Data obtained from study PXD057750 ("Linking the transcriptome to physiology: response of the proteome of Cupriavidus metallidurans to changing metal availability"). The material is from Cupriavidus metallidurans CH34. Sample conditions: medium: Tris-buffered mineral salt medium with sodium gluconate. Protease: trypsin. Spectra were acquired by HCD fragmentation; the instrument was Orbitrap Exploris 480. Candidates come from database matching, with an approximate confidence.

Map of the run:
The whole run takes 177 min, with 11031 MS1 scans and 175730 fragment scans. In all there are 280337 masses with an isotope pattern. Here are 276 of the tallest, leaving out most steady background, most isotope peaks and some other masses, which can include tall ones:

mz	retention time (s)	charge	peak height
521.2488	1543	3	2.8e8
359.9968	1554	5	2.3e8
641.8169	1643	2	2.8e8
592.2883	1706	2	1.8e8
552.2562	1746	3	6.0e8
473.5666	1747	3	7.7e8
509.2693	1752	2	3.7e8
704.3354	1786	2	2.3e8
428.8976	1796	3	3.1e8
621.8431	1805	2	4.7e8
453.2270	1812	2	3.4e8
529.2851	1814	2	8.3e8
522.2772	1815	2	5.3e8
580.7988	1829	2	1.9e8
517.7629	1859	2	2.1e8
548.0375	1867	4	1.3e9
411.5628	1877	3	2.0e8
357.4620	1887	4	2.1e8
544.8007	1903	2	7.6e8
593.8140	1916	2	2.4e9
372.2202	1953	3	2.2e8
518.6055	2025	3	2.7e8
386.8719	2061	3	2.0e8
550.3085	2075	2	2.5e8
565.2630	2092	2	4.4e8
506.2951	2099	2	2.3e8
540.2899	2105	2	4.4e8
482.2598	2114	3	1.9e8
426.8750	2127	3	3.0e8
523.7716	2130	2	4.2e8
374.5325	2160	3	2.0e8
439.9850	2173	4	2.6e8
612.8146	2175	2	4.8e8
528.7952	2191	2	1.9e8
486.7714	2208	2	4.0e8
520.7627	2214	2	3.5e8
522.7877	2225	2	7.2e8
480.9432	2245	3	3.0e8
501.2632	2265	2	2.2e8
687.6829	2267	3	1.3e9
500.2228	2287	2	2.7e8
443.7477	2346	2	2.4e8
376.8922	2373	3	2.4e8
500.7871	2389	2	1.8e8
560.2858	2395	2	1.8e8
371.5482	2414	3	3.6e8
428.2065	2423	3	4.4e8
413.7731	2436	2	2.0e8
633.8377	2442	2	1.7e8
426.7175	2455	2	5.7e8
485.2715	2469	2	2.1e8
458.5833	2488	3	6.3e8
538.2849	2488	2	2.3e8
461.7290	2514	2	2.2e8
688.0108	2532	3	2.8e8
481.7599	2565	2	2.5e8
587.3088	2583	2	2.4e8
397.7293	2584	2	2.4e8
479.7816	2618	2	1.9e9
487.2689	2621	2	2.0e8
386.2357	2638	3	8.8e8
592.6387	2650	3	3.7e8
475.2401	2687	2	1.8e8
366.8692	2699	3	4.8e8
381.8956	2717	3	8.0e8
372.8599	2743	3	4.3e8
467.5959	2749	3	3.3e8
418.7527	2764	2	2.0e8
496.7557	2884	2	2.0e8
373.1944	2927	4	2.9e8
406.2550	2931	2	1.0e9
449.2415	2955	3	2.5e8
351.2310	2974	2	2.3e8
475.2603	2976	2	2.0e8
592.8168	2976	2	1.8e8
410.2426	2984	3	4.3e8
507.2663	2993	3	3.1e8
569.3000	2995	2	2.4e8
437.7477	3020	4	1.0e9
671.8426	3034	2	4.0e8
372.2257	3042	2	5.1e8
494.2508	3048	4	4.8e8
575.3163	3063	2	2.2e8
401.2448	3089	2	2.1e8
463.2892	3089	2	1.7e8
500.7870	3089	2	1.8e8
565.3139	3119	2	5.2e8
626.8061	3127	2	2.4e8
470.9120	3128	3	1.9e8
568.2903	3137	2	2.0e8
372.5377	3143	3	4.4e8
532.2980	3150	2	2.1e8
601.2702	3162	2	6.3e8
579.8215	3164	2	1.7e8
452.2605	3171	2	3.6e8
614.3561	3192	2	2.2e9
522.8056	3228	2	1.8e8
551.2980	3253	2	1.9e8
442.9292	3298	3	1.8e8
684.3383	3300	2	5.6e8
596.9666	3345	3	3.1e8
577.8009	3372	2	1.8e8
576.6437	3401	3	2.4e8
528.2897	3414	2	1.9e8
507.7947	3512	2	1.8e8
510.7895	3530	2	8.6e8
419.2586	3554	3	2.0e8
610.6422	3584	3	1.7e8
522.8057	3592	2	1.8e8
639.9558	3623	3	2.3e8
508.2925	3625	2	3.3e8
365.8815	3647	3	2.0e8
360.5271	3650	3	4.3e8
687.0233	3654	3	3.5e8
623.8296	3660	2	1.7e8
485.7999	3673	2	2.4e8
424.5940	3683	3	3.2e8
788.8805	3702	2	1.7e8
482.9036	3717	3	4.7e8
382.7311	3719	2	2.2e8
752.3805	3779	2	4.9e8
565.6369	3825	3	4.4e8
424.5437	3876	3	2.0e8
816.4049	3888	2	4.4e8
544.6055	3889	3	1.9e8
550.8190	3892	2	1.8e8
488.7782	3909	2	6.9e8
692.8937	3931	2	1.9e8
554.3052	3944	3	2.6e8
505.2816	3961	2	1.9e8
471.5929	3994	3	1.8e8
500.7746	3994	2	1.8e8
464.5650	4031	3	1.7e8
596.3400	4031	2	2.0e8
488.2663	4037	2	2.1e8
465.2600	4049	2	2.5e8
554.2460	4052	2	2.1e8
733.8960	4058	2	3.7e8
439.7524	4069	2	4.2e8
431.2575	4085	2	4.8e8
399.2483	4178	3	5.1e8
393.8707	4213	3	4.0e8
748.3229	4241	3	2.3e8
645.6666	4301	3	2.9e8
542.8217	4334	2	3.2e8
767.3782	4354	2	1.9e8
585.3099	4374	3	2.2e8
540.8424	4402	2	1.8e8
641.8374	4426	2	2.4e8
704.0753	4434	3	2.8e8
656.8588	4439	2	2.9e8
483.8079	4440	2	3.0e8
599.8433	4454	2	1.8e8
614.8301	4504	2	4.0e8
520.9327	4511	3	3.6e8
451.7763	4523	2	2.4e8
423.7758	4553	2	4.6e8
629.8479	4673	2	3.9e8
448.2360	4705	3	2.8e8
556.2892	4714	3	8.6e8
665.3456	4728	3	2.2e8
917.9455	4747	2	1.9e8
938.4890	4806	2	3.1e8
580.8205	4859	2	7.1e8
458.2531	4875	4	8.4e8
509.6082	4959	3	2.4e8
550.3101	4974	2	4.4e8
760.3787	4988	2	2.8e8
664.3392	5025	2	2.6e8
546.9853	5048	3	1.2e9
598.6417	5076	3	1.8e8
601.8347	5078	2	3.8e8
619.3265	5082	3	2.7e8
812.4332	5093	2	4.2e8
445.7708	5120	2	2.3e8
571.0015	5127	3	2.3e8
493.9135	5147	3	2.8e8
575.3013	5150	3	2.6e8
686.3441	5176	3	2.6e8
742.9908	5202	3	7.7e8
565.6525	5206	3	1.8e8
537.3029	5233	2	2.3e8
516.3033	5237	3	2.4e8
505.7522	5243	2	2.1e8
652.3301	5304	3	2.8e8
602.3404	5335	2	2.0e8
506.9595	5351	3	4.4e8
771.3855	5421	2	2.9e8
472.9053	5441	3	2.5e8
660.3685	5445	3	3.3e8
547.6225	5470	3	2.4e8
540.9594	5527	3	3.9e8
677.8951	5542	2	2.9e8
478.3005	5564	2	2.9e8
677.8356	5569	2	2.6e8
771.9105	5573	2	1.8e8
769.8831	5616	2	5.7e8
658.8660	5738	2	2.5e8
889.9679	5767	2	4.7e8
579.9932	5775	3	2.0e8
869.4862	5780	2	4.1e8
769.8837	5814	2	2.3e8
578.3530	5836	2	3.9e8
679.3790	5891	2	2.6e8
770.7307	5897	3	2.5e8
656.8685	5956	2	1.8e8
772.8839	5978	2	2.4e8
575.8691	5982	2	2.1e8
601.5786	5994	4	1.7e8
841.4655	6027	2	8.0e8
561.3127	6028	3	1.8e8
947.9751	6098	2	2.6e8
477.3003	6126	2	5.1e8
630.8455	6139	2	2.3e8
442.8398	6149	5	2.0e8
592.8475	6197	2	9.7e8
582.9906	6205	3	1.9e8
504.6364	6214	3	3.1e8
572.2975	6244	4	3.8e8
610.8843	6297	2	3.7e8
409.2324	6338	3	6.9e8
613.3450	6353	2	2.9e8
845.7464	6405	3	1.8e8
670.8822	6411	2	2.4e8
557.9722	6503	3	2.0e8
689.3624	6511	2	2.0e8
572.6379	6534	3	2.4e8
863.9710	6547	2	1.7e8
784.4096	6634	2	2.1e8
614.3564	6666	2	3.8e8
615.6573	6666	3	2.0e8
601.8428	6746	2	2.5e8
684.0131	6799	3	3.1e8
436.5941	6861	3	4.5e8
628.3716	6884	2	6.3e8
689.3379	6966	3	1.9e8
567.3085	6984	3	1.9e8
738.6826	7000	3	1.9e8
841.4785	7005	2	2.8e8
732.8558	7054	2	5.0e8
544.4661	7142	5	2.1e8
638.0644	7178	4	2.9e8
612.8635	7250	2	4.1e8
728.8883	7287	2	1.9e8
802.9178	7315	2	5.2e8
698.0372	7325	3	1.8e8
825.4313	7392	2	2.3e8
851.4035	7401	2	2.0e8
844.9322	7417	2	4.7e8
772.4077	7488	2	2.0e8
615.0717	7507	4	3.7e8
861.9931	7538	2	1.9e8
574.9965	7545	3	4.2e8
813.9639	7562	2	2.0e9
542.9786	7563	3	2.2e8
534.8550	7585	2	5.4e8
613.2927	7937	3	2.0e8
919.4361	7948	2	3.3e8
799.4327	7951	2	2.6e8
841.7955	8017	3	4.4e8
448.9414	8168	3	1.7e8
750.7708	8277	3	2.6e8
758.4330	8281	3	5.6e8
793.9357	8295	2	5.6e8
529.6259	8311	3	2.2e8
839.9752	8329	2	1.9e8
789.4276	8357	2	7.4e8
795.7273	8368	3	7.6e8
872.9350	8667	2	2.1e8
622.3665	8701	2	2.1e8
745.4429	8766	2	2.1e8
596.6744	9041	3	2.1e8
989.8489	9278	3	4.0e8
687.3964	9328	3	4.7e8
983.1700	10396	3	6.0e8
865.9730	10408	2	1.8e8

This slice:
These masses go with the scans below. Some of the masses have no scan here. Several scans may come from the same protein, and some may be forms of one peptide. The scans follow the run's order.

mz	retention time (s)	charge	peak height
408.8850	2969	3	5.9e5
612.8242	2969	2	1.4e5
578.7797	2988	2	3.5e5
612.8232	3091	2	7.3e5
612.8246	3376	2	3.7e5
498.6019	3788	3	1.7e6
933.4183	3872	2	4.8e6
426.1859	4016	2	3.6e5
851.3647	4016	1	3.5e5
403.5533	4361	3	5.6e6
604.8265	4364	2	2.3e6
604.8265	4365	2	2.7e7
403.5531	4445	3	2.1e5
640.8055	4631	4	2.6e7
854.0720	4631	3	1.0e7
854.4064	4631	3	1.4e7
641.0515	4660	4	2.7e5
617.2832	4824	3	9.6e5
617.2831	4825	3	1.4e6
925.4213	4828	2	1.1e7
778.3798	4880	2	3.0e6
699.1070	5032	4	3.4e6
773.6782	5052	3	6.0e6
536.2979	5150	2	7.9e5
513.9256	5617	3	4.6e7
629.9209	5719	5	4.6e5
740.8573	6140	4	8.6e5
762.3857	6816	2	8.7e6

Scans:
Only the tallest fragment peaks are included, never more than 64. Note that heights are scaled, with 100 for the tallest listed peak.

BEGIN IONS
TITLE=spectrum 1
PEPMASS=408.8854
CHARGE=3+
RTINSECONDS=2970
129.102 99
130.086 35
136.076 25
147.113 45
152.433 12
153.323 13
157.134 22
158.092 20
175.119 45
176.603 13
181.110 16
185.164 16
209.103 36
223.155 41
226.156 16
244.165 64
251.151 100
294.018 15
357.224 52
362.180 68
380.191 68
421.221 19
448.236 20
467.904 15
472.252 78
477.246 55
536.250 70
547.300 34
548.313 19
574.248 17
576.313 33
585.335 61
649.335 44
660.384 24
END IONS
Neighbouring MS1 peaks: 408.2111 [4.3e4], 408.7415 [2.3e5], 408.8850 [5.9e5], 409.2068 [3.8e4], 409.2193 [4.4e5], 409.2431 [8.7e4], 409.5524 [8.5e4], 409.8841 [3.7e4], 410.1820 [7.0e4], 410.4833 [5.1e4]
ID: HLEPVIDM[+15.9949]VR
P(correct): 99%
Annotation: 158.092 y1-NH3 | 175.119 y1 | 223.155 a2 | 251.151 b2 | 357.224 y3-CH4SO | 362.180 b3-H2O | 380.191 b3 | 421.221 y3 | 472.252 y4-CH4SO | 477.246 b4 | 536.250 y4 | 576.313 b5 | 585.335 y5-CH4SO | 649.335 y5

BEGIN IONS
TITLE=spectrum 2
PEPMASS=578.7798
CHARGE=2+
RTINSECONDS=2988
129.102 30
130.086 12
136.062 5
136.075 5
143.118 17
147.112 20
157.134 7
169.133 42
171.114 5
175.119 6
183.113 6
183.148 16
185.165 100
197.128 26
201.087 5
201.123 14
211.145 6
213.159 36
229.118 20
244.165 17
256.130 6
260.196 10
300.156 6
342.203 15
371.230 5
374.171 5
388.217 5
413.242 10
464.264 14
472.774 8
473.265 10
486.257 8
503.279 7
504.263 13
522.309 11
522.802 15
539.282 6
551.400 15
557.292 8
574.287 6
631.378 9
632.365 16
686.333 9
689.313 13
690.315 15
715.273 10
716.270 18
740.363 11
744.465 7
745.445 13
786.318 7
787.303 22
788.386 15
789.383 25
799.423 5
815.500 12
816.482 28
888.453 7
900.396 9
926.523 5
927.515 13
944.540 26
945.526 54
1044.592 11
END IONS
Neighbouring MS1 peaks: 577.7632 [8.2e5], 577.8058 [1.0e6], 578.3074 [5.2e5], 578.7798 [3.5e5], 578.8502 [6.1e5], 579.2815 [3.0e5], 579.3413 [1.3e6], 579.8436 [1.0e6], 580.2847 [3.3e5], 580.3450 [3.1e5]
ID: LDTSPEFYGK
P(correct): 50%
Annotation: 129.102 y1-H2O | 130.086 y1-NH3 | 136.075 imm Y | 147.112 y1 | 201.123 a2 | 229.118 b2 | 740.363 y6

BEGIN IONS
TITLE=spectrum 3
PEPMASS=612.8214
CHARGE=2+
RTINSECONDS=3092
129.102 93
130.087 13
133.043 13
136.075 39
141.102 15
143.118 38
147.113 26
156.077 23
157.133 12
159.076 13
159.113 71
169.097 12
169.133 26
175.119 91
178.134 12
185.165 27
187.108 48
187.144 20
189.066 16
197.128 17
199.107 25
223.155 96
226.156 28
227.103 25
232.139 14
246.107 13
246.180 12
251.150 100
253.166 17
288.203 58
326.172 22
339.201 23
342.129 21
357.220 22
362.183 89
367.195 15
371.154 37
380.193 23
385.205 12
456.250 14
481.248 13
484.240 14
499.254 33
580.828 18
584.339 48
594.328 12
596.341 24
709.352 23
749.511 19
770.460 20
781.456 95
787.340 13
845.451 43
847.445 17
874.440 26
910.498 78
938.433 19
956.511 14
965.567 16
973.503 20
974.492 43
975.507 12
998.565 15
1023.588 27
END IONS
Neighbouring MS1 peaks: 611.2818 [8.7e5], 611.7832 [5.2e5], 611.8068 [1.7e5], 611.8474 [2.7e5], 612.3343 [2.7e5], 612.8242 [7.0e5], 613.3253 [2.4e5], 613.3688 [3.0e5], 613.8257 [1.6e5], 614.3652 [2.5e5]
The same neutral mass as scan 1, in a different charge state, but 2 min later. Recurring here: scan 1's b2, b3 and y1.
ID: HLEPVIDM[+15.9949]VR
P(correct): 90%
Annotation: 175.119 y1 | 223.155 a2 | 251.150 b2 | 326.172 internal EPV | 362.183 b3-H2O | 380.193 b3 | 580.828 prec-CH4SO^2 | 781.456 y7-CH4SO | 845.451 y7 | 910.498 y8-CH4SO | 974.492 y8 | 1023.588 y9-CH4SO

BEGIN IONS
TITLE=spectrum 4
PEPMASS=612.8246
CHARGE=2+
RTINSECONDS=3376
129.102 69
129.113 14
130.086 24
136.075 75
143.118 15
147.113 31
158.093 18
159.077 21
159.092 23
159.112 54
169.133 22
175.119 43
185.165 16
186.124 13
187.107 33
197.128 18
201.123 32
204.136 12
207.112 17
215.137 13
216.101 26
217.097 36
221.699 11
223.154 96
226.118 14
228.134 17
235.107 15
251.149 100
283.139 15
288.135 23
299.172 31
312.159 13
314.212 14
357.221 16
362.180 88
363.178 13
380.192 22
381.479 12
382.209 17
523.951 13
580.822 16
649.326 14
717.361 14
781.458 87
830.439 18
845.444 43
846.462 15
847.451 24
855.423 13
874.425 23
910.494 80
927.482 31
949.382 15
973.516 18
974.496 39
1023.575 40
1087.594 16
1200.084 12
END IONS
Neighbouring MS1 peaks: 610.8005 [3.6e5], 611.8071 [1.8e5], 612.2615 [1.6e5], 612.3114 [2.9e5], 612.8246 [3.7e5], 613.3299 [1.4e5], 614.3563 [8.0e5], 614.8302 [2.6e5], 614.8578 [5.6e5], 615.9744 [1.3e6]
Same neutral mass as scan 1, at another charge, but 7 min later. Shared peaks include that scan's b2, b3, y1 and y5.
ID: HLEPVIDM[+15.9949]VR
P(correct): 99%
Annotation: 129.113 imm R | 158.093 y1-NH3 | 175.119 y1 | 223.154 a2 | 251.149 b2 | 362.180 b3-H2O | 380.192 b3 | 580.822 prec-CH4SO^2 | 649.326 y5 | 781.458 y7-CH4SO | 845.444 y7 | 910.494 y8-CH4SO | 974.496 y8 | 1023.575 y9-CH4SO | 1087.594 y9

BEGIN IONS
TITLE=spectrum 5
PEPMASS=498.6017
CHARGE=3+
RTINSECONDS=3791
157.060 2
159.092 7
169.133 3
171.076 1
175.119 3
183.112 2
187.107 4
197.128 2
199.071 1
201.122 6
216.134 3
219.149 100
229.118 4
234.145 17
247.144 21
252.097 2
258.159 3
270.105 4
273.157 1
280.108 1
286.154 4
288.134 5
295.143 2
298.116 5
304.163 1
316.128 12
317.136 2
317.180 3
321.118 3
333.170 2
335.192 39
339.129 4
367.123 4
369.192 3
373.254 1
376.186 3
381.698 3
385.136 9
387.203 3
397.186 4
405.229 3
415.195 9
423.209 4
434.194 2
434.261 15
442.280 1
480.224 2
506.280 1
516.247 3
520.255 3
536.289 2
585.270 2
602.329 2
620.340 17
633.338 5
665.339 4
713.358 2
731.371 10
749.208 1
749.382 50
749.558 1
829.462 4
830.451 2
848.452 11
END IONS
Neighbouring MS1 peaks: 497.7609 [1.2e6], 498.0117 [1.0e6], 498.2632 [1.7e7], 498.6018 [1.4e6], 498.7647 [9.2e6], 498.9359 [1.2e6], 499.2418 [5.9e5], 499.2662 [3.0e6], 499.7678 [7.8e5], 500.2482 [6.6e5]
ID: ERHLEPVIDMVR
P(correct): 90%
Annotation: 175.119 y1 | 258.159 a2 | 286.154 b2 | 333.170 b5^2 | 381.698 b6^2 | 405.229 y3 | 423.209 b3 | 520.255 y4 | 536.289 b4 | 633.338 y5 | 665.339 b5 | 829.462 y7
Probable co-eluting peptide: FVEWVTSK/2 at m/z 498.26, with 234.145 y2 | 247.144 b2 | 335.192 y3 | 376.186 b3 | 434.261 y4 | 620.340 y5 | 749.382 y6 | 848.452 y7

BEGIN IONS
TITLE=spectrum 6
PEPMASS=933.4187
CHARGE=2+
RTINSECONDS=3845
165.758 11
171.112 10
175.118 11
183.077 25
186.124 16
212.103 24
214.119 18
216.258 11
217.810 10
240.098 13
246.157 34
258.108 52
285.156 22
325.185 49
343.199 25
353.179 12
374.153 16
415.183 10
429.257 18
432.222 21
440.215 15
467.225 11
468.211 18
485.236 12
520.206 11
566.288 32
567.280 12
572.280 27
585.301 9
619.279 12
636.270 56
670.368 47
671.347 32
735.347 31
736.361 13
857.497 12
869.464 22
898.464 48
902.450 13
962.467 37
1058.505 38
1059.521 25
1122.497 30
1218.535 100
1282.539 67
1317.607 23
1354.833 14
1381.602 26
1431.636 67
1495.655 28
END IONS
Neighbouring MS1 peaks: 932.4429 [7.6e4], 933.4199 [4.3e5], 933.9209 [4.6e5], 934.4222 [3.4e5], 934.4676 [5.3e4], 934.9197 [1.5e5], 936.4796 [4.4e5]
ID: EAGINVC[+57.0215]C[+57.0215]GGIVGM[+15.9949]GEAR
P(correct): 99%
Annotation: 171.112 internal GI | 175.118 y1 | 183.077 b2-H2O | 186.124 internal NV-CO | 214.119 internal NV | 240.098 b3-H2O | 246.157 y2 | 258.108 b3 | 285.156 internal GIN | 353.179 b4-H2O | 432.222 y4 | 467.225 b5-H2O | 468.211 b5-NH3 | 485.236 b5 | 566.288 b6-H2O | 567.280 b6-NH3 | 572.280 y6-CH4SO | 636.270 y6 | 671.347 y7-CH4SO | 735.347 y7 | 962.467 y10 | 1058.505 y11-CH4SO | 1122.497 y11 | 1218.535 y12-CH4SO | 1282.539 y12 | 1317.607 y13-CH4SO | 1381.602 y13 | 1495.655 y14

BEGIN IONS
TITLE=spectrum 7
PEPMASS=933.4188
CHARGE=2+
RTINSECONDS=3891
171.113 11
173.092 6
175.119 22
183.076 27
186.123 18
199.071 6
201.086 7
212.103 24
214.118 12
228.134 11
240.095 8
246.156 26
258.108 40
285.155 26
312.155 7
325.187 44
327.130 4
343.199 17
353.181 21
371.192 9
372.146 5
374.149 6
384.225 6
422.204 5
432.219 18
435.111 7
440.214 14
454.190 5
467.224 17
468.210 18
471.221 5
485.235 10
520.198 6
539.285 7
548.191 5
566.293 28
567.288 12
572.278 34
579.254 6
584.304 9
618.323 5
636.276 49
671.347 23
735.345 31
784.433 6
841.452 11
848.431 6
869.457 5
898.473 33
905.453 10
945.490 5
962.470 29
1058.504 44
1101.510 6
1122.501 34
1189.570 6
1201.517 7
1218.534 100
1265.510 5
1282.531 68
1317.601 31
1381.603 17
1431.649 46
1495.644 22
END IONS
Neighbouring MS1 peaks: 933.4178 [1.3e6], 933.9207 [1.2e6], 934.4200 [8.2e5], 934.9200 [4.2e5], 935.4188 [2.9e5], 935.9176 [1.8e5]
The same precursor as scan 6. Recurring here: scan 6's y4, y6, y7, y10, y11, y12, y13 and y14.
ID: EAGINVC[+57.0215]C[+57.0215]GGIVGM[+15.9949]GEAR
P(correct): 99%
Annotation: 171.113 internal GI | 173.092 a2 | 175.119 y1 | 183.076 b2-H2O | 186.123 internal NV-CO | 201.086 b2 | 214.118 internal NV | 228.134 internal IN | 240.095 b3-H2O | 246.156 y2 | 258.108 b3 | 285.155 internal GIN | 343.199 a4 | 353.181 b4-H2O | 371.192 b4 | 374.149 internal NVC[+57.0215] | 384.225 internal GINV | 432.219 y4 | 435.111 internal C[+57.0215]C[+57.0215]GG | 467.224 b5-H2O | 468.210 b5-NH3 | 485.235 b5 | 566.293 b6-H2O | 572.278 y6-CH4SO | 579.254 y5 | 584.304 b6 | 636.276 y6 | 671.347 y7-CH4SO | 735.345 y7 | 784.433 y8-CH4SO | 841.452 y9-CH4SO | 848.431 y8 | 898.473 y10-CH4SO | 905.453 y9 | 962.470 y10 | 1058.504 y11-CH4SO | 1122.501 y11 | 1218.534 y12-CH4SO | 1265.510 y12-NH3 | 1282.531 y12 | 1317.601 y13-CH4SO | 1381.603 y13 | 1431.649 y14-CH4SO | 1495.644 y14

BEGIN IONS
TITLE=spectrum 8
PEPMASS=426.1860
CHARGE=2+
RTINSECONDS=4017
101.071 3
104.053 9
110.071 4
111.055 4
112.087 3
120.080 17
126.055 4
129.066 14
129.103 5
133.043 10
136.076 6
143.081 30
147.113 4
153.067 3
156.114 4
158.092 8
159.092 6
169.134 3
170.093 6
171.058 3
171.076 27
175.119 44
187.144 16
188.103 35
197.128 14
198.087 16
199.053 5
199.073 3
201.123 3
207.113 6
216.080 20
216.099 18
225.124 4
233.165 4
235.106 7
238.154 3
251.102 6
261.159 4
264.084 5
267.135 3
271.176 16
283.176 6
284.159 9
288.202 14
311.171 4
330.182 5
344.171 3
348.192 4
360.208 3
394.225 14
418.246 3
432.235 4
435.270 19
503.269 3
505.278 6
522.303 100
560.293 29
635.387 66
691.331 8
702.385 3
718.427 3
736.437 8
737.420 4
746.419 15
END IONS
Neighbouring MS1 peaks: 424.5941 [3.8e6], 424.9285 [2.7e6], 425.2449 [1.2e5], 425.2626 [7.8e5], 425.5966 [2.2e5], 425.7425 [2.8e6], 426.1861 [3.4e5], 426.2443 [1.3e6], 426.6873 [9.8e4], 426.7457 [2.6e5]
ID: C[+57.0215]MGAAWR
P(correct): 98%
Annotation: 104.053 imm M | 112.087 imm R-NH3 | 133.043 a1 | 158.092 y1-NH3 | 159.092 imm W | 175.119 y1 | 264.084 a2 | 344.171 y2-NH3 | 432.235 y3 | 503.269 y4 | 560.293 y5 | 691.331 y6

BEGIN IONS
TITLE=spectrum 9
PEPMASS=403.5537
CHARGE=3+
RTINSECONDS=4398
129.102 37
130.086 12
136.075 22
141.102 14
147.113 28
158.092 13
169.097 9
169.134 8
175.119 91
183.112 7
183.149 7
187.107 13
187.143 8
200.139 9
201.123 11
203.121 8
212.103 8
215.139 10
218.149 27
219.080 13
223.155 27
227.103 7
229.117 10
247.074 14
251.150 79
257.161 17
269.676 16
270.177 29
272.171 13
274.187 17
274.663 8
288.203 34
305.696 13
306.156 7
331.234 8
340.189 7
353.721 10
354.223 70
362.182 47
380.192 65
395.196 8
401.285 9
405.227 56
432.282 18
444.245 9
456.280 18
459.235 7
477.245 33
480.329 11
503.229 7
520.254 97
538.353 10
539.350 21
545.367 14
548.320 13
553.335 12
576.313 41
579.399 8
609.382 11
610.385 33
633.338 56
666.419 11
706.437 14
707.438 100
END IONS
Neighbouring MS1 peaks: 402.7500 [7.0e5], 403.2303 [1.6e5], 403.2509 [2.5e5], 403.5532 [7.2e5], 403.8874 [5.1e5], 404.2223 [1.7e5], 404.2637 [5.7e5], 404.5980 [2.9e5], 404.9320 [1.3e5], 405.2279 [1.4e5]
Against scan 3, the neutral mass is about 15.99 Da lighter. Recurring here: that scan's b2, b3 and y1.
ID: HLEPVIDMVR
P(correct): 99%
Annotation: 158.092 y1-NH3 | 175.119 y1 | 201.123 internal ID-CO | 219.080 internal DM-CO | 223.155 a2 | 227.103 internal EP | 229.117 internal ID | 247.074 internal DM | 251.150 b2 | 257.161 y2-NH3 | 274.187 y2 | 340.189 internal LEP | 362.182 b3-H2O | 380.192 b3 | 405.227 y3 | 459.235 b4-H2O | 477.245 b4 | 503.229 y4-NH3 | 520.254 y4 | 548.320 a5 | 576.313 b5 | 633.338 y5
Probable co-eluting peptide: KVVEPLITLAK/3 at m/z 404.26, with 147.113 y1 | 218.149 y2 | 331.234 y3 | 432.282 y4 | 456.280 b4 | 545.367 y5 | 553.335 b5 | 666.419 b6

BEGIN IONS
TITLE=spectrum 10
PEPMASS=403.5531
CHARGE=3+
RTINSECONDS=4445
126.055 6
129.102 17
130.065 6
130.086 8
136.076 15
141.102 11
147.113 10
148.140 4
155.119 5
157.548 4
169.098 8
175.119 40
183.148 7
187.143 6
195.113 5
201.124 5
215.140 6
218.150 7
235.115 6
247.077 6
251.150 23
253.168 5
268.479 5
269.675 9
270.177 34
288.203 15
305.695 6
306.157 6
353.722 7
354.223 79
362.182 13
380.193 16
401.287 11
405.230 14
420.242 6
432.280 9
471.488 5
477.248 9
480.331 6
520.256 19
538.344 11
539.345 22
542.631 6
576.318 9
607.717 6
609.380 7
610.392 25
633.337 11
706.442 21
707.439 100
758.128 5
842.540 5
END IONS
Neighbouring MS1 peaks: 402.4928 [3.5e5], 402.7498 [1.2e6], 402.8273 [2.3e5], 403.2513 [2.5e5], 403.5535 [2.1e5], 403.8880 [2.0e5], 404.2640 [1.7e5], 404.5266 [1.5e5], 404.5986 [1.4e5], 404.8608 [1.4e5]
The same precursor as scan 9. Shared peaks include that scan's b2, b3, b4, b5, y1, y3, y4 and y5.
ID: HLEPVIDMVR
P(correct): 99%
Annotation: 175.119 y1 | 251.150 b2 | 362.182 b3-H2O | 380.193 b3 | 405.230 y3 | 477.248 b4 | 520.256 y4 | 576.318 b5 | 633.337 y5

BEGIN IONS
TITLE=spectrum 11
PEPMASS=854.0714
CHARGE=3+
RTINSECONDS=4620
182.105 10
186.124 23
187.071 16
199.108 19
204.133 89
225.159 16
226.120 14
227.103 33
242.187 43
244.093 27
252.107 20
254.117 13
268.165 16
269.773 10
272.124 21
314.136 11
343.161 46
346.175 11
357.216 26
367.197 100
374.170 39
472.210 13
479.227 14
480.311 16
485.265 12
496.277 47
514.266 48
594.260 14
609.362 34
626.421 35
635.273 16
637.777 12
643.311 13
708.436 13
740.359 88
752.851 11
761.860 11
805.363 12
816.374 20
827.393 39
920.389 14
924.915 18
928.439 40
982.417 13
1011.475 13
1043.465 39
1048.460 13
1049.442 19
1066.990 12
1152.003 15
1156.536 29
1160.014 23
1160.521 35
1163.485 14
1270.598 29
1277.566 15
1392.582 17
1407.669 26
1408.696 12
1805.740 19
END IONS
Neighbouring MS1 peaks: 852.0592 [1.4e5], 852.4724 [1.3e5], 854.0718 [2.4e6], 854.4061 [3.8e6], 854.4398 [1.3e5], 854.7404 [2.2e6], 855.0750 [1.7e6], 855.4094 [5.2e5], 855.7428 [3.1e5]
ID: LKDAGLDYYNHNLDTSPEFYGK
P(correct): 99%
Annotation: 186.124 y2-H2O | 187.071 internal DA | 199.108 internal PE-CO | 204.133 y2 | 225.159 b2-NH3 | 227.103 internal PE | 242.187 b2 | 244.093 internal DAG | 252.107 internal NH | 314.136 internal SPE | 343.161 internal NLD | 357.216 b3 | 367.197 y3 | 374.170 internal PEF | 485.265 b5 | 514.266 y4 | 594.260 internal PEFYG | 643.311 y5 | 740.359 y6 | 752.851 y13-NH3^2 | 816.374 y21^3 | 827.393 y7 | 928.439 y8 | 1043.465 y9 | 1066.990 y18^2 | 1156.536 y10 | 1160.014 y20^2 | 1160.521 y20^2 iso1 | 1270.598 y11 | 1407.669 y12

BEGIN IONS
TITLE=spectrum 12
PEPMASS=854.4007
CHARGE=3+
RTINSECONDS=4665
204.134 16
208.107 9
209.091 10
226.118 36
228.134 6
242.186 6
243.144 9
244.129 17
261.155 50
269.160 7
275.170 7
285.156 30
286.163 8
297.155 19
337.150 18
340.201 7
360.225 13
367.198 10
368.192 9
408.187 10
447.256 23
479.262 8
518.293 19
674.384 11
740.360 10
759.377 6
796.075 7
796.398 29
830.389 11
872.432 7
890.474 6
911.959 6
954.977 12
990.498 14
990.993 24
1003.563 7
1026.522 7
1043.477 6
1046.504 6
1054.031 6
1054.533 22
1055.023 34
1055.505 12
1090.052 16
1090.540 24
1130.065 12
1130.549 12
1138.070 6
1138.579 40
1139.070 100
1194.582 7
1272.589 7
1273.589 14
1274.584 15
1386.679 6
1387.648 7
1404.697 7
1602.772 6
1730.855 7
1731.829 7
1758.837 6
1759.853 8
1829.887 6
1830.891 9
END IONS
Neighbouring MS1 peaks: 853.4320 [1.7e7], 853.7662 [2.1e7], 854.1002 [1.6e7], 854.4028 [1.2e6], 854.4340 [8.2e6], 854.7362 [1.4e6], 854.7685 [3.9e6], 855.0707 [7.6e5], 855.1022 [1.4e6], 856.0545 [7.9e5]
ID: LKDAGLDYYNHN[+0.9840]LDTSPEFYGK
P(correct): 25%
Next best: LKDAGLDYYN[+0.9840]HNLDTSPEFYGK (20%); LKDAGLDYYNHNLDTSPEFYGK as its M+1 isotope (15%)
Deamidation and a 13C precursor both add about 1 Da.
Annotation (best match): 204.134 y2 | 242.186 b2 | 367.198 y3 | 740.360 y6 | 1272.589 b11-H2O | 1273.589 b11-NH3 | 1274.584 b11-NH3 iso1

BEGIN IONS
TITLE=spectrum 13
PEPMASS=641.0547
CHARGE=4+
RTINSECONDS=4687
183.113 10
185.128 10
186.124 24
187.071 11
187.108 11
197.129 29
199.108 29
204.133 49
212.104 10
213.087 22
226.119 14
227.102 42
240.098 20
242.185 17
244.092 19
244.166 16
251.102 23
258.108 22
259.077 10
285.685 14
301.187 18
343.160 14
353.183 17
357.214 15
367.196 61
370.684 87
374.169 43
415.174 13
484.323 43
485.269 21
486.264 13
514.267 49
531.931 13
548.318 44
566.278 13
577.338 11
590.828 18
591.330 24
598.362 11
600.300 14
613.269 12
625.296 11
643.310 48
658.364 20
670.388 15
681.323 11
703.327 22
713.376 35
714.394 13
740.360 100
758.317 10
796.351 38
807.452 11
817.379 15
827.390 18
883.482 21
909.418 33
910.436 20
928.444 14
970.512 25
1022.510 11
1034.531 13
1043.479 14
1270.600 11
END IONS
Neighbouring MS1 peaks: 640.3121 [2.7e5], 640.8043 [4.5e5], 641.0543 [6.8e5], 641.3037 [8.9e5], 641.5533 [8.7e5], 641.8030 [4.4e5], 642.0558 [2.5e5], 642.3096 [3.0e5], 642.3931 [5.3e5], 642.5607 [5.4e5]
ID: LKDAGLDYYN[+0.9840]HNLDTSPEFYGK
P(correct): 45%
Next best: LKDAGLDYYNHNLDTSPEFYGK as its M+1 isotope (35%); LKDAGLDYYNHN[+0.9840]LDTSPEFYGK (10%)
Deamidation and a 13C precursor both add about 1 Da.
Annotation (best match): 186.124 y2-H2O | 187.071 internal DA | 187.108 y2-NH3 | 199.108 internal PE-CO | 204.133 y2 | 227.102 internal PE | 242.185 b2 | 244.092 internal DAG | 343.160 internal NLD | 357.214 b3 | 367.196 y3 | 370.684 y6^2 | 374.169 internal PEF | 485.269 b5 | 514.267 y4 | 598.362 b6 | 625.296 y5-H2O | 643.310 y5 | 703.327 b12^2 | 713.376 b7 | 740.360 y6 | 817.379 b14^2 | 827.390 y7 | 910.436 y8-H2O | 928.444 y8 | 1043.479 y9 | 1270.600 y11

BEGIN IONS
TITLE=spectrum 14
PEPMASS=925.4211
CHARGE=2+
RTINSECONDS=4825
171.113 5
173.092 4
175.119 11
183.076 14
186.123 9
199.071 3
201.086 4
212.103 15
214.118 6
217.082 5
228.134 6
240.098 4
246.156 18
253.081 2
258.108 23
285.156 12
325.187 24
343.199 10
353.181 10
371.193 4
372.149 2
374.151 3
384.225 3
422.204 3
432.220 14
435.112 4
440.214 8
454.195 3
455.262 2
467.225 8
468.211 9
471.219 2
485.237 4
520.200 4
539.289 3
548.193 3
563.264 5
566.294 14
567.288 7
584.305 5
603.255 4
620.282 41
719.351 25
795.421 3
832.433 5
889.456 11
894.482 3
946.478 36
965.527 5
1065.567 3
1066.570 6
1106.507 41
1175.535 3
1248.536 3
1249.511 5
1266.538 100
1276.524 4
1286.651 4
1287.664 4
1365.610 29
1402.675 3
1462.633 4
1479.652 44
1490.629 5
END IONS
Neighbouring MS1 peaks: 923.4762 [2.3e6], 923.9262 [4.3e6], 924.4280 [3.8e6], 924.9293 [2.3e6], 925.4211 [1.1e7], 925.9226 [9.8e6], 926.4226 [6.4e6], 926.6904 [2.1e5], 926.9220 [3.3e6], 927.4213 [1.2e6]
Relative to scan 6, this peptide measures about 16.00 Da lighter. The peaks in common include scan 6's b3, b5, y1, y2 and y4. Shifted by that mass: scan 6's y6 to 620.282, y7 to 719.351, y10 to 946.478, y11 to 1106.507, y12 to 1266.538.
ID: EAGINVC[+57.0215]C[+57.0215]GGIVGMGEAR
P(correct): 99%
Annotation: 171.113 internal GI | 173.092 a2 | 175.119 y1 | 183.076 b2-H2O | 186.123 internal NV-CO | 201.086 b2 | 214.118 internal NV | 228.134 internal IN | 240.098 b3-H2O | 246.156 y2 | 258.108 b3 | 285.156 internal GIN | 343.199 a4 | 353.181 b4-H2O | 371.193 b4 | 374.151 internal NVC[+57.0215] | 384.225 internal GINV | 432.220 y4 | 435.112 internal C[+57.0215]C[+57.0215]GG | 467.225 b5-H2O | 468.211 b5-NH3 | 485.237 b5 | 563.264 y5 | 566.294 b6-H2O | 584.305 b6 | 603.255 y6-NH3 | 620.282 y6 | 719.351 y7 | 832.433 y8 | 889.456 y9 | 946.478 y10 | 1106.507 y11 | 1248.536 y12-H2O | 1249.511 y12-NH3 | 1266.538 y12 | 1365.610 y13 | 1462.633 y14-NH3 | 1479.652 y14

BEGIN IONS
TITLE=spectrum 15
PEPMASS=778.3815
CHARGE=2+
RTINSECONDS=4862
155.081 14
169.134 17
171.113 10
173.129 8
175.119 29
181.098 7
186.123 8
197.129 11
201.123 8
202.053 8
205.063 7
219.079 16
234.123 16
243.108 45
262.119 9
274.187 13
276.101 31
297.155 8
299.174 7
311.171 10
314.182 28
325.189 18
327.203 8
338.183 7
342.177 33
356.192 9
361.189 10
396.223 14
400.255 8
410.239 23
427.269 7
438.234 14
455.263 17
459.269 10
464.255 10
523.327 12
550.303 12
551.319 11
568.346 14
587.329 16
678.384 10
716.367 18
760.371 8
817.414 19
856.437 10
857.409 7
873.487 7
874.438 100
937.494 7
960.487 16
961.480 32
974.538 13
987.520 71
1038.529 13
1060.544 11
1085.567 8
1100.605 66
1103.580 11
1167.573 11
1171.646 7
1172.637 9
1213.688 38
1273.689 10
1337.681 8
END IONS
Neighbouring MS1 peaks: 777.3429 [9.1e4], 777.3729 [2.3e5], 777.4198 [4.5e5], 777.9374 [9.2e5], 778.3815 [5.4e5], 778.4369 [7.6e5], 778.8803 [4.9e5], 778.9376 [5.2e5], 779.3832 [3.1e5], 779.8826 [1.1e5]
ID: AM[+15.9949]GLETC[+57.0215]VTLGM[+15.9949]LK
P(correct): 90%
Annotation: 155.081 b2-CH4SO | 219.079 b2 | 276.101 b3 | 325.189 b4-CH4SO | 400.255 y4-CH4SO | 464.255 y4 | 678.384 y6 | 873.487 y8-CH4SO | 974.538 y9-CH4SO | 1038.529 y9 | 1103.580 y10-CH4SO | 1167.573 y10 | 1273.689 y12-CH4SO | 1337.681 y12
Probable co-eluting peptide: GANVLLLGTEQGVQR/2 at m/z 777.94, with 175.119 y1 | 243.108 b3 | 342.177 b4 | 455.263 b5 | 459.269 y4 | 568.346 b6 | 587.329 y5 | 716.367 y6 | 817.414 y7 | 874.438 y8 | 987.520 y9 | 1100.605 y10 | 1213.688 y11

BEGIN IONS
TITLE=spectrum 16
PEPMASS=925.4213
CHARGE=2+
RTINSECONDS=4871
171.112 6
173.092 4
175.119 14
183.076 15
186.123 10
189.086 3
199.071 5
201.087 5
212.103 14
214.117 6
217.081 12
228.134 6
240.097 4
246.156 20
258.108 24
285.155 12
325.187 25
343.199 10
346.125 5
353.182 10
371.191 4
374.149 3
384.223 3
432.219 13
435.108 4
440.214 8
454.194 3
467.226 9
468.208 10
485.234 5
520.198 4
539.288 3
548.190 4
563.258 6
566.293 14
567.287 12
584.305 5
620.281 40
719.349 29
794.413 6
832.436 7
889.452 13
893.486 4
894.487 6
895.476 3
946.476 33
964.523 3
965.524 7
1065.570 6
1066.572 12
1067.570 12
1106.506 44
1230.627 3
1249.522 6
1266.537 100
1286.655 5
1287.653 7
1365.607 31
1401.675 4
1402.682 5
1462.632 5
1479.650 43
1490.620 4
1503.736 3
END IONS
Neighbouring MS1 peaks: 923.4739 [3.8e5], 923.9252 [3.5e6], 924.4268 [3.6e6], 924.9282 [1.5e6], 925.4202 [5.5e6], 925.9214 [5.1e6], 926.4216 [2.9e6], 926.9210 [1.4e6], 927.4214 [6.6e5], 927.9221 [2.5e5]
The same precursor as scan 14. The peaks in common include that scan's y7, y8, y9, y10, y11, y12, y13 and y14.
ID: EAGINVC[+57.0215]C[+57.0215]GGIVGMGEAR
P(correct): 99%
Annotation: 171.112 internal GI | 173.092 a2 | 175.119 y1 | 183.076 b2-H2O | 186.123 internal NV-CO | 201.087 b2 | 214.117 internal NV | 228.134 internal IN | 240.097 b3-H2O | 246.156 y2 | 258.108 b3 | 285.155 internal GIN | 343.199 a4 | 353.182 b4-H2O | 371.191 b4 | 374.149 internal NVC[+57.0215] | 384.223 internal GINV | 432.219 y4 | 435.108 internal C[+57.0215]C[+57.0215]GG | 467.226 b5-H2O | 468.208 b5-NH3 | 485.234 b5 | 563.258 y5 | 566.293 b6-H2O | 584.305 b6 | 620.281 y6 | 719.349 y7 | 832.436 y8 | 889.452 y9 | 946.476 y10 | 1106.506 y11 | 1266.537 y12 | 1365.607 y13 | 1462.632 y14-NH3 | 1479.650 y14
Probable co-eluting peptide: TDETDGYTAVQVTFGSR/2 at m/z 923.93, with 217.081 b2 | 346.125 b3 | 567.287 y5 | 794.413 y7 | 893.486 y8 | 964.523 y9 | 1065.570 y10

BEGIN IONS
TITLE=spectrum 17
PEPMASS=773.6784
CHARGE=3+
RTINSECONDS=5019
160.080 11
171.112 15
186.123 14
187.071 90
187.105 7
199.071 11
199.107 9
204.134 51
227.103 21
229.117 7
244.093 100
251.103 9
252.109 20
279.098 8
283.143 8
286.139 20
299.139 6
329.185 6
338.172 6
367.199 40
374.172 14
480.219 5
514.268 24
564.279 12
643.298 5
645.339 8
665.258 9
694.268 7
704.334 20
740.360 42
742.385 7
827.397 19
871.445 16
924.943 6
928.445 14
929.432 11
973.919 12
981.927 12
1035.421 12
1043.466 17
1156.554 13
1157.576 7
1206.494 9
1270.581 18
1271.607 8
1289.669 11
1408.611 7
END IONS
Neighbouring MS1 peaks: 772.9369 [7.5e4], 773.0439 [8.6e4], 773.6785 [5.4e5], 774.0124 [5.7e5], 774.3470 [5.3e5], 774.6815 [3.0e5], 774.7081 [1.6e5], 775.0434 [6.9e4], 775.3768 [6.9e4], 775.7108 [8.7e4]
Relative to scan 11, this peptide measures about 241.18 Da lighter. Recurring here: scan 11's y4, y5, y6, y7, y8, y9, y10 and y11. Shifted by that mass: scan 11's b5 to 244.093 (b3 here).
ID: DAGLDYYNHNLDTSPEFYGK
P(correct): 99%
Annotation: 171.112 internal GL | 186.123 y2-H2O | 187.071 b2 | 187.105 y2-NH3 | 199.107 internal PE-CO | 204.134 y2 | 227.103 internal PE | 229.117 internal LD | 244.093 b3 | 251.103 internal DY-CO | 252.109 internal NH | 279.098 internal DY | 286.139 internal GLD | 367.199 y3 | 374.172 internal PEF | 480.219 internal HNLD | 514.268 y4 | 643.298 y5 | 704.334 y12^2 | 740.360 y6 | 827.397 y7 | 928.445 y8 | 981.927 y16^2 | 1043.466 y9 | 1156.554 y10 | 1270.581 y11

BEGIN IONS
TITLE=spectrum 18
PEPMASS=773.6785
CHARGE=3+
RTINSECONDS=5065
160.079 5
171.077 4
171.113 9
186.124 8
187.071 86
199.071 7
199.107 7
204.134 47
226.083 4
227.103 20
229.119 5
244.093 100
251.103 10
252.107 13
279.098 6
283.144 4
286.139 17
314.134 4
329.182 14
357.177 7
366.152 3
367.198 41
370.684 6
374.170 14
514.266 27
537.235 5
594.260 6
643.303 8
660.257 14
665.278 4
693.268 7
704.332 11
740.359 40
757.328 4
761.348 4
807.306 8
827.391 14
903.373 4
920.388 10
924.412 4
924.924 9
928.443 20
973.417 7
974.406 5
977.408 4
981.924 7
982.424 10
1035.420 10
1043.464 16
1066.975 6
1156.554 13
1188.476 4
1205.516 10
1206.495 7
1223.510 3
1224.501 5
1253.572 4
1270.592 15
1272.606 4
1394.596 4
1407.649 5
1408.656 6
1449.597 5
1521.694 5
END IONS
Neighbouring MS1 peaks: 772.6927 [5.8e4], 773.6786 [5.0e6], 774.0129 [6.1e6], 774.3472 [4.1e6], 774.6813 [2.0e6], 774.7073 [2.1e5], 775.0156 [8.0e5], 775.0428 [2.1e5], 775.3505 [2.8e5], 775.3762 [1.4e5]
Same precursor as scan 17. Shared peaks include scan 17's y6, y7, y8, y9, y10, y11, y12^2 and y16^2.
ID: DAGLDYYNHNLDTSPEFYGK
P(correct): 99%
Annotation: 171.113 internal GL | 186.124 y2-H2O | 187.071 b2 | 199.107 internal PE-CO | 204.134 y2 | 226.083 b3-H2O | 227.103 internal PE | 229.119 internal LD | 244.093 b3 | 251.103 internal DY-CO | 252.107 internal NH | 279.098 internal DY | 286.139 internal GLD | 314.134 internal SPE | 329.182 a4 | 357.177 b4 | 366.152 internal NHN | 367.198 y3 | 370.684 y6^2 | 374.170 internal PEF | 514.266 y4 | 537.235 internal PEFY | 643.303 y5 | 704.332 y12^2 | 740.359 y6 | 761.348 y13^2 | 827.391 y7 | 903.373 b16^2 | 924.412 y15^2 | 928.443 y8 | 973.417 y16-NH3^2 | 981.924 y16^2 | 982.424 y16^2 iso1 | 1043.464 y9 | 1066.975 y18^2 | 1156.554 y10 | 1253.572 y11-NH3 | 1270.592 y11 | 1407.649 y12 | 1408.656 y12 iso1 | 1521.694 y13

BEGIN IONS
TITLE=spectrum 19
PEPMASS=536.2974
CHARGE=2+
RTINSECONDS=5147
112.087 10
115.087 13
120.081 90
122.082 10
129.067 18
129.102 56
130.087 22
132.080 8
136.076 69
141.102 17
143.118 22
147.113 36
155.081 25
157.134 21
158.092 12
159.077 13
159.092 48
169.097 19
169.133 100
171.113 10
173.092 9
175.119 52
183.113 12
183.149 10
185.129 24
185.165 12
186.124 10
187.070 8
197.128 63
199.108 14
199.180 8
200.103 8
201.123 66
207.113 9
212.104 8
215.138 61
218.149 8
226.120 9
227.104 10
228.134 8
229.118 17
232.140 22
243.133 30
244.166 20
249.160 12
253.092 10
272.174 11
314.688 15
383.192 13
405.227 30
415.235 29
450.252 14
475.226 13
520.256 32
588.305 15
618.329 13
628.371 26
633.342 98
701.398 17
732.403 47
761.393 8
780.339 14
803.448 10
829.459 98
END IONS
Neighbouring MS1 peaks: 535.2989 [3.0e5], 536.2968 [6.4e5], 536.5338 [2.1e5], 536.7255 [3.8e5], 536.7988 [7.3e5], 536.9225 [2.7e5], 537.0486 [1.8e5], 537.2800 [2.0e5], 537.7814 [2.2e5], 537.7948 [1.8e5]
Compared with scan 10, this peptide measures about 137.06 Da lighter. Recurring here: that scan's y1, y3, y4 and y5. Moved by the same mass: that scan's b3 to 243.133 (b2 here).
ID: LEPVIDMVR
P(correct): 99%
Annotation: 112.087 imm R-NH3 | 158.092 y1-NH3 | 175.119 y1 | 215.138 a2 | 243.133 b2 | 405.227 y3 | 415.235 y7^2 | 520.256 y4 | 633.342 y5 | 732.403 y6 | 829.459 y7

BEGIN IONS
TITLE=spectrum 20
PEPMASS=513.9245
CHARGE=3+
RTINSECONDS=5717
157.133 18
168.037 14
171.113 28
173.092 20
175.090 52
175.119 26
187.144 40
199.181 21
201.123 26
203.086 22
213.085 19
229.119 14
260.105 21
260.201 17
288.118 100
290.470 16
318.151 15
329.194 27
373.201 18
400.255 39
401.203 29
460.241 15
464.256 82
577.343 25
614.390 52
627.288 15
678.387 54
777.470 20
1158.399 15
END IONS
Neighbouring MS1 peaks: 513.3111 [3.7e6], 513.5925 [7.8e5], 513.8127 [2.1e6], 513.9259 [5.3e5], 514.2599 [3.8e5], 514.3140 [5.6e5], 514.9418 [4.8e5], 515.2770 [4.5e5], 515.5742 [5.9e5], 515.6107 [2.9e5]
Against scan 15, the neutral mass is about 16.00 Da lighter. Shared peaks include scan 15's y4 and y6. Shifted by that mass: that scan's b2 to 203.086, b3 to 260.105.
ID: AMGLETC[+57.0215]VTLGM[+15.9949]LK
P(correct): 90%
Annotation: 175.090 a2 | 203.086 b2 | 260.105 b3 | 260.201 y2 | 318.151 internal LGM[+15.9949] | 400.255 y4-CH4SO | 401.203 internal GLET | 460.241 y8-H2O^2 | 464.256 y4 | 577.343 y5 | 614.390 y6-CH4SO | 678.387 y6

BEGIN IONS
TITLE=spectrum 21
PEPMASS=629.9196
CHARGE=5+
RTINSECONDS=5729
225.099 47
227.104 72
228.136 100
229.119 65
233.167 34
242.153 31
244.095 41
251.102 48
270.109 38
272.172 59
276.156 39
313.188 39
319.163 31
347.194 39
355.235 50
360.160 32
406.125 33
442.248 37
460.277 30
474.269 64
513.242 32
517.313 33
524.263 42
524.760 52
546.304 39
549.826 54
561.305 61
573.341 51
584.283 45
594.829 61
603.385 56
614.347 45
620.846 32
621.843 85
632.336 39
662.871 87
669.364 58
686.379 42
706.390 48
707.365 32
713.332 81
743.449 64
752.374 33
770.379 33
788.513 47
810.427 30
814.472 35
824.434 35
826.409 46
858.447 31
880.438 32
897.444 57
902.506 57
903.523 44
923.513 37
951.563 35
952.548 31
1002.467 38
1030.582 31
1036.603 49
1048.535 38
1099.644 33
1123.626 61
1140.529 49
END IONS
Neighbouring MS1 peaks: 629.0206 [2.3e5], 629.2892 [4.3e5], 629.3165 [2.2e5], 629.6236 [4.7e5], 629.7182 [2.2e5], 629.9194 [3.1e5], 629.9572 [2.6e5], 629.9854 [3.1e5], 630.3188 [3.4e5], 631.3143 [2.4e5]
ID: LKDAGLDYYNHNLDTSPEFYGKIITTR as its M+1 isotope
P(correct): 90%
Annotation: 442.248 y11^3 | 549.826 y9^2 | 603.385 y5 | 614.347 y10^2 | 662.871 y11^2 | 706.390 y12^2 | 788.513 y7 | 858.447 b8-H2O | 951.563 y8

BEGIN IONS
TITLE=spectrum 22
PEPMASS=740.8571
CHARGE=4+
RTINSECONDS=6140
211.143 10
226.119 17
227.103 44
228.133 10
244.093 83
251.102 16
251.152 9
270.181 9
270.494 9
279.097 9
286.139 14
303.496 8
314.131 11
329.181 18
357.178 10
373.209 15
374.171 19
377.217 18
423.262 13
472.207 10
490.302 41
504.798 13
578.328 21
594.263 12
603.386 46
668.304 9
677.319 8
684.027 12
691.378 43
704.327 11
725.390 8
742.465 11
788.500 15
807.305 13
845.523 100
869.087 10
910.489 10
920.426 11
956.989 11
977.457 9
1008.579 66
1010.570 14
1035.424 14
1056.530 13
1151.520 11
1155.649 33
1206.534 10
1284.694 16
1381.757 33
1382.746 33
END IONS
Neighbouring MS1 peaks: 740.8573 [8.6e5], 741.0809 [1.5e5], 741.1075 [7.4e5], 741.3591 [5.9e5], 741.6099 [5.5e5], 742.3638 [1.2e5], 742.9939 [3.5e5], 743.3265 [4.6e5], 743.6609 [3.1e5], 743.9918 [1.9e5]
Against scan 18, this peptide measures about 641.39 Da heavier. The peaks in common include scan 18's b3 and b4. Shifted by that mass: that scan's y2 to 845.523 (y7 here), y3 to 1008.579 (y8 here), y4 to 1155.649 (y9 here), y5 to 1284.694 (y10 here), y6 to 1381.757 (y11 here).
ID: DAGLDYYNHNLDTSPEFYGK[+57.0215]IITTR
P(correct): 90%
Annotation: 227.103 internal PE | 228.133 internal NL | 244.093 b3 | 251.102 internal DY-CO | 279.097 internal DY | 286.139 internal GLD | 329.181 a4 | 357.178 b4 | 374.171 internal PEF | 377.217 y3 | 423.262 y7^2 | 472.207 b5 | 490.302 y4 | 504.798 y8^2 | 578.328 y9^2 | 603.386 y5 | 691.378 y11^2 | 788.500 y6 | 845.523 y7 | 1008.579 y8 | 1155.649 y9 | 1284.694 y10 | 1381.757 y11

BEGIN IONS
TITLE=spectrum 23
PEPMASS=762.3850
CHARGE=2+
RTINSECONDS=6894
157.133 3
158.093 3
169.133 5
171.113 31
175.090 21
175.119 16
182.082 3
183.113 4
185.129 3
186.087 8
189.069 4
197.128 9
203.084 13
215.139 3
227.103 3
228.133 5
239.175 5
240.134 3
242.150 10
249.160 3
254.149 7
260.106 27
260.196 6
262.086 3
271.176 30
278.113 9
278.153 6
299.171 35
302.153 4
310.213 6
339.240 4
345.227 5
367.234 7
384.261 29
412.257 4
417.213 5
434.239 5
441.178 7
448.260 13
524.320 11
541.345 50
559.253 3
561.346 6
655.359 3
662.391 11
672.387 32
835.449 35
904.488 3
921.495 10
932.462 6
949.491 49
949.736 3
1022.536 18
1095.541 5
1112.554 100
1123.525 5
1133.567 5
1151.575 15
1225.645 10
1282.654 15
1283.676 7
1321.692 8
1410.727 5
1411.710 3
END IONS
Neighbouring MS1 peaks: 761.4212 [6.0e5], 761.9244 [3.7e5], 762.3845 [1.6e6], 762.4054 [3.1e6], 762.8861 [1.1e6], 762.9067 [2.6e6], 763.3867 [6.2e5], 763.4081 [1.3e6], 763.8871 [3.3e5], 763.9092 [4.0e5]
Against scan 20, the neutral mass is about 16.00 Da lighter. Recurring here: that scan's b2, b3 and y2. Moved by the same mass: that scan's y4 to 448.260, y5 to 561.346, y6 to 662.391.
ID: AMGLETC[+57.0215]VTLGMLK
P(correct): 99%
Annotation: 175.090 a2 | 203.084 b2 | 260.106 b3 | 260.196 y2 | 448.260 y4 | 561.346 y5 | 662.391 y6 | 921.495 y8 | 1022.536 y9 | 1133.567 y10-H2O | 1151.575 y10 | 1321.692 y12
Probable co-eluting peptide: LGAGIYNYMPVGLR/2 at m/z 762.41, with 171.113 b2 | 175.119 y1 | 242.150 b3 | 299.171 b4 | 345.227 y3 | 412.257 b5 | 541.345 y5 | 672.387 y6 | 835.449 y7 | 949.491 y8 | 1112.554 y9 | 1225.645 y10 | 1282.654 y11 | 1410.727 y13

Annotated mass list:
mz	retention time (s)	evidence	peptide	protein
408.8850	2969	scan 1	HLEPVIDM[+15.9949]VR	bioB
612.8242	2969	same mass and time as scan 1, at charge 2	HLEPVIDM[+15.9949]VR	bioB
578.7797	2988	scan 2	LDTSPEFYGK (uncertain)	bioB, if the peptide is right
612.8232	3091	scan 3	HLEPVIDM[+15.9949]VR	bioB
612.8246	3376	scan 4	HLEPVIDM[+15.9949]VR	bioB
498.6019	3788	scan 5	ERHLEPVIDMVR	bioB
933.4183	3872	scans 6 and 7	EAGINVC[+57.0215]C[+57.0215]GGIVGM[+15.9949]GEAR	bioB
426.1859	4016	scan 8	C[+57.0215]MGAAWR	bioB
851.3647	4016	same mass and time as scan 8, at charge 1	C[+57.0215]MGAAWR	bioB
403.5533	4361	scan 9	HLEPVIDMVR	bioB
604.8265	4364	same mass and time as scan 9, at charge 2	HLEPVIDMVR	bioB
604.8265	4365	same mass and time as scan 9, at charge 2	HLEPVIDMVR	bioB
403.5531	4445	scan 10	HLEPVIDMVR	bioB
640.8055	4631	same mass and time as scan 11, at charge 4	LKDAGLDYYNHNLDTSPEFYGK	bioB
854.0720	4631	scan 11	LKDAGLDYYNHNLDTSPEFYGK	bioB
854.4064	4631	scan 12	LKDAGLDYYNHN[+0.9840]LDTSPEFYGK (only a guess)	bioB, if the peptide is right
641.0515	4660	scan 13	LKDAGLDYYN[+0.9840]HNLDTSPEFYGK (uncertain)	bioB
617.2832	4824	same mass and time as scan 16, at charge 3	EAGINVC[+57.0215]C[+57.0215]GGIVGMGEAR	bioB
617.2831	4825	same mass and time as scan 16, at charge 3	EAGINVC[+57.0215]C[+57.0215]GGIVGMGEAR	bioB
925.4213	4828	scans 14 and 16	EAGINVC[+57.0215]C[+57.0215]GGIVGMGEAR	bioB
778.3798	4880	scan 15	AM[+15.9949]GLETC[+57.0215]VTLGM[+15.9949]LK	bioB
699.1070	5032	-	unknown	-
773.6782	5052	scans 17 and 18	DAGLDYYNHNLDTSPEFYGK	bioB
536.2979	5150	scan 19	LEPVIDMVR	bioB
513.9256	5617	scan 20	AMGLETC[+57.0215]VTLGM[+15.9949]LK	bioB
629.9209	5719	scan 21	LKDAGLDYYNHNLDTSPEFYGKIITTR as its M+1 isotope	bioB
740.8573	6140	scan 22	DAGLDYYNHNLDTSPEFYGK[+57.0215]IITTR	bioB
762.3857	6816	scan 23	AMGLETC[+57.0215]VTLGMLK	bioB

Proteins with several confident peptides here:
- Scans 1, 3, 4, 5, 6, 7, 8, 9, 10, 11, 13, 14, 15, 16, 17, 18, 19, 20, 21, 22 and 23: 10 peptides of Biotin synthase (bioB, Q1LS73). These scans cover residues 125-131, 135-146, 150-163, 170-196 and 210-227 of its 345 residues. Scans 2 and 12 may belong here too.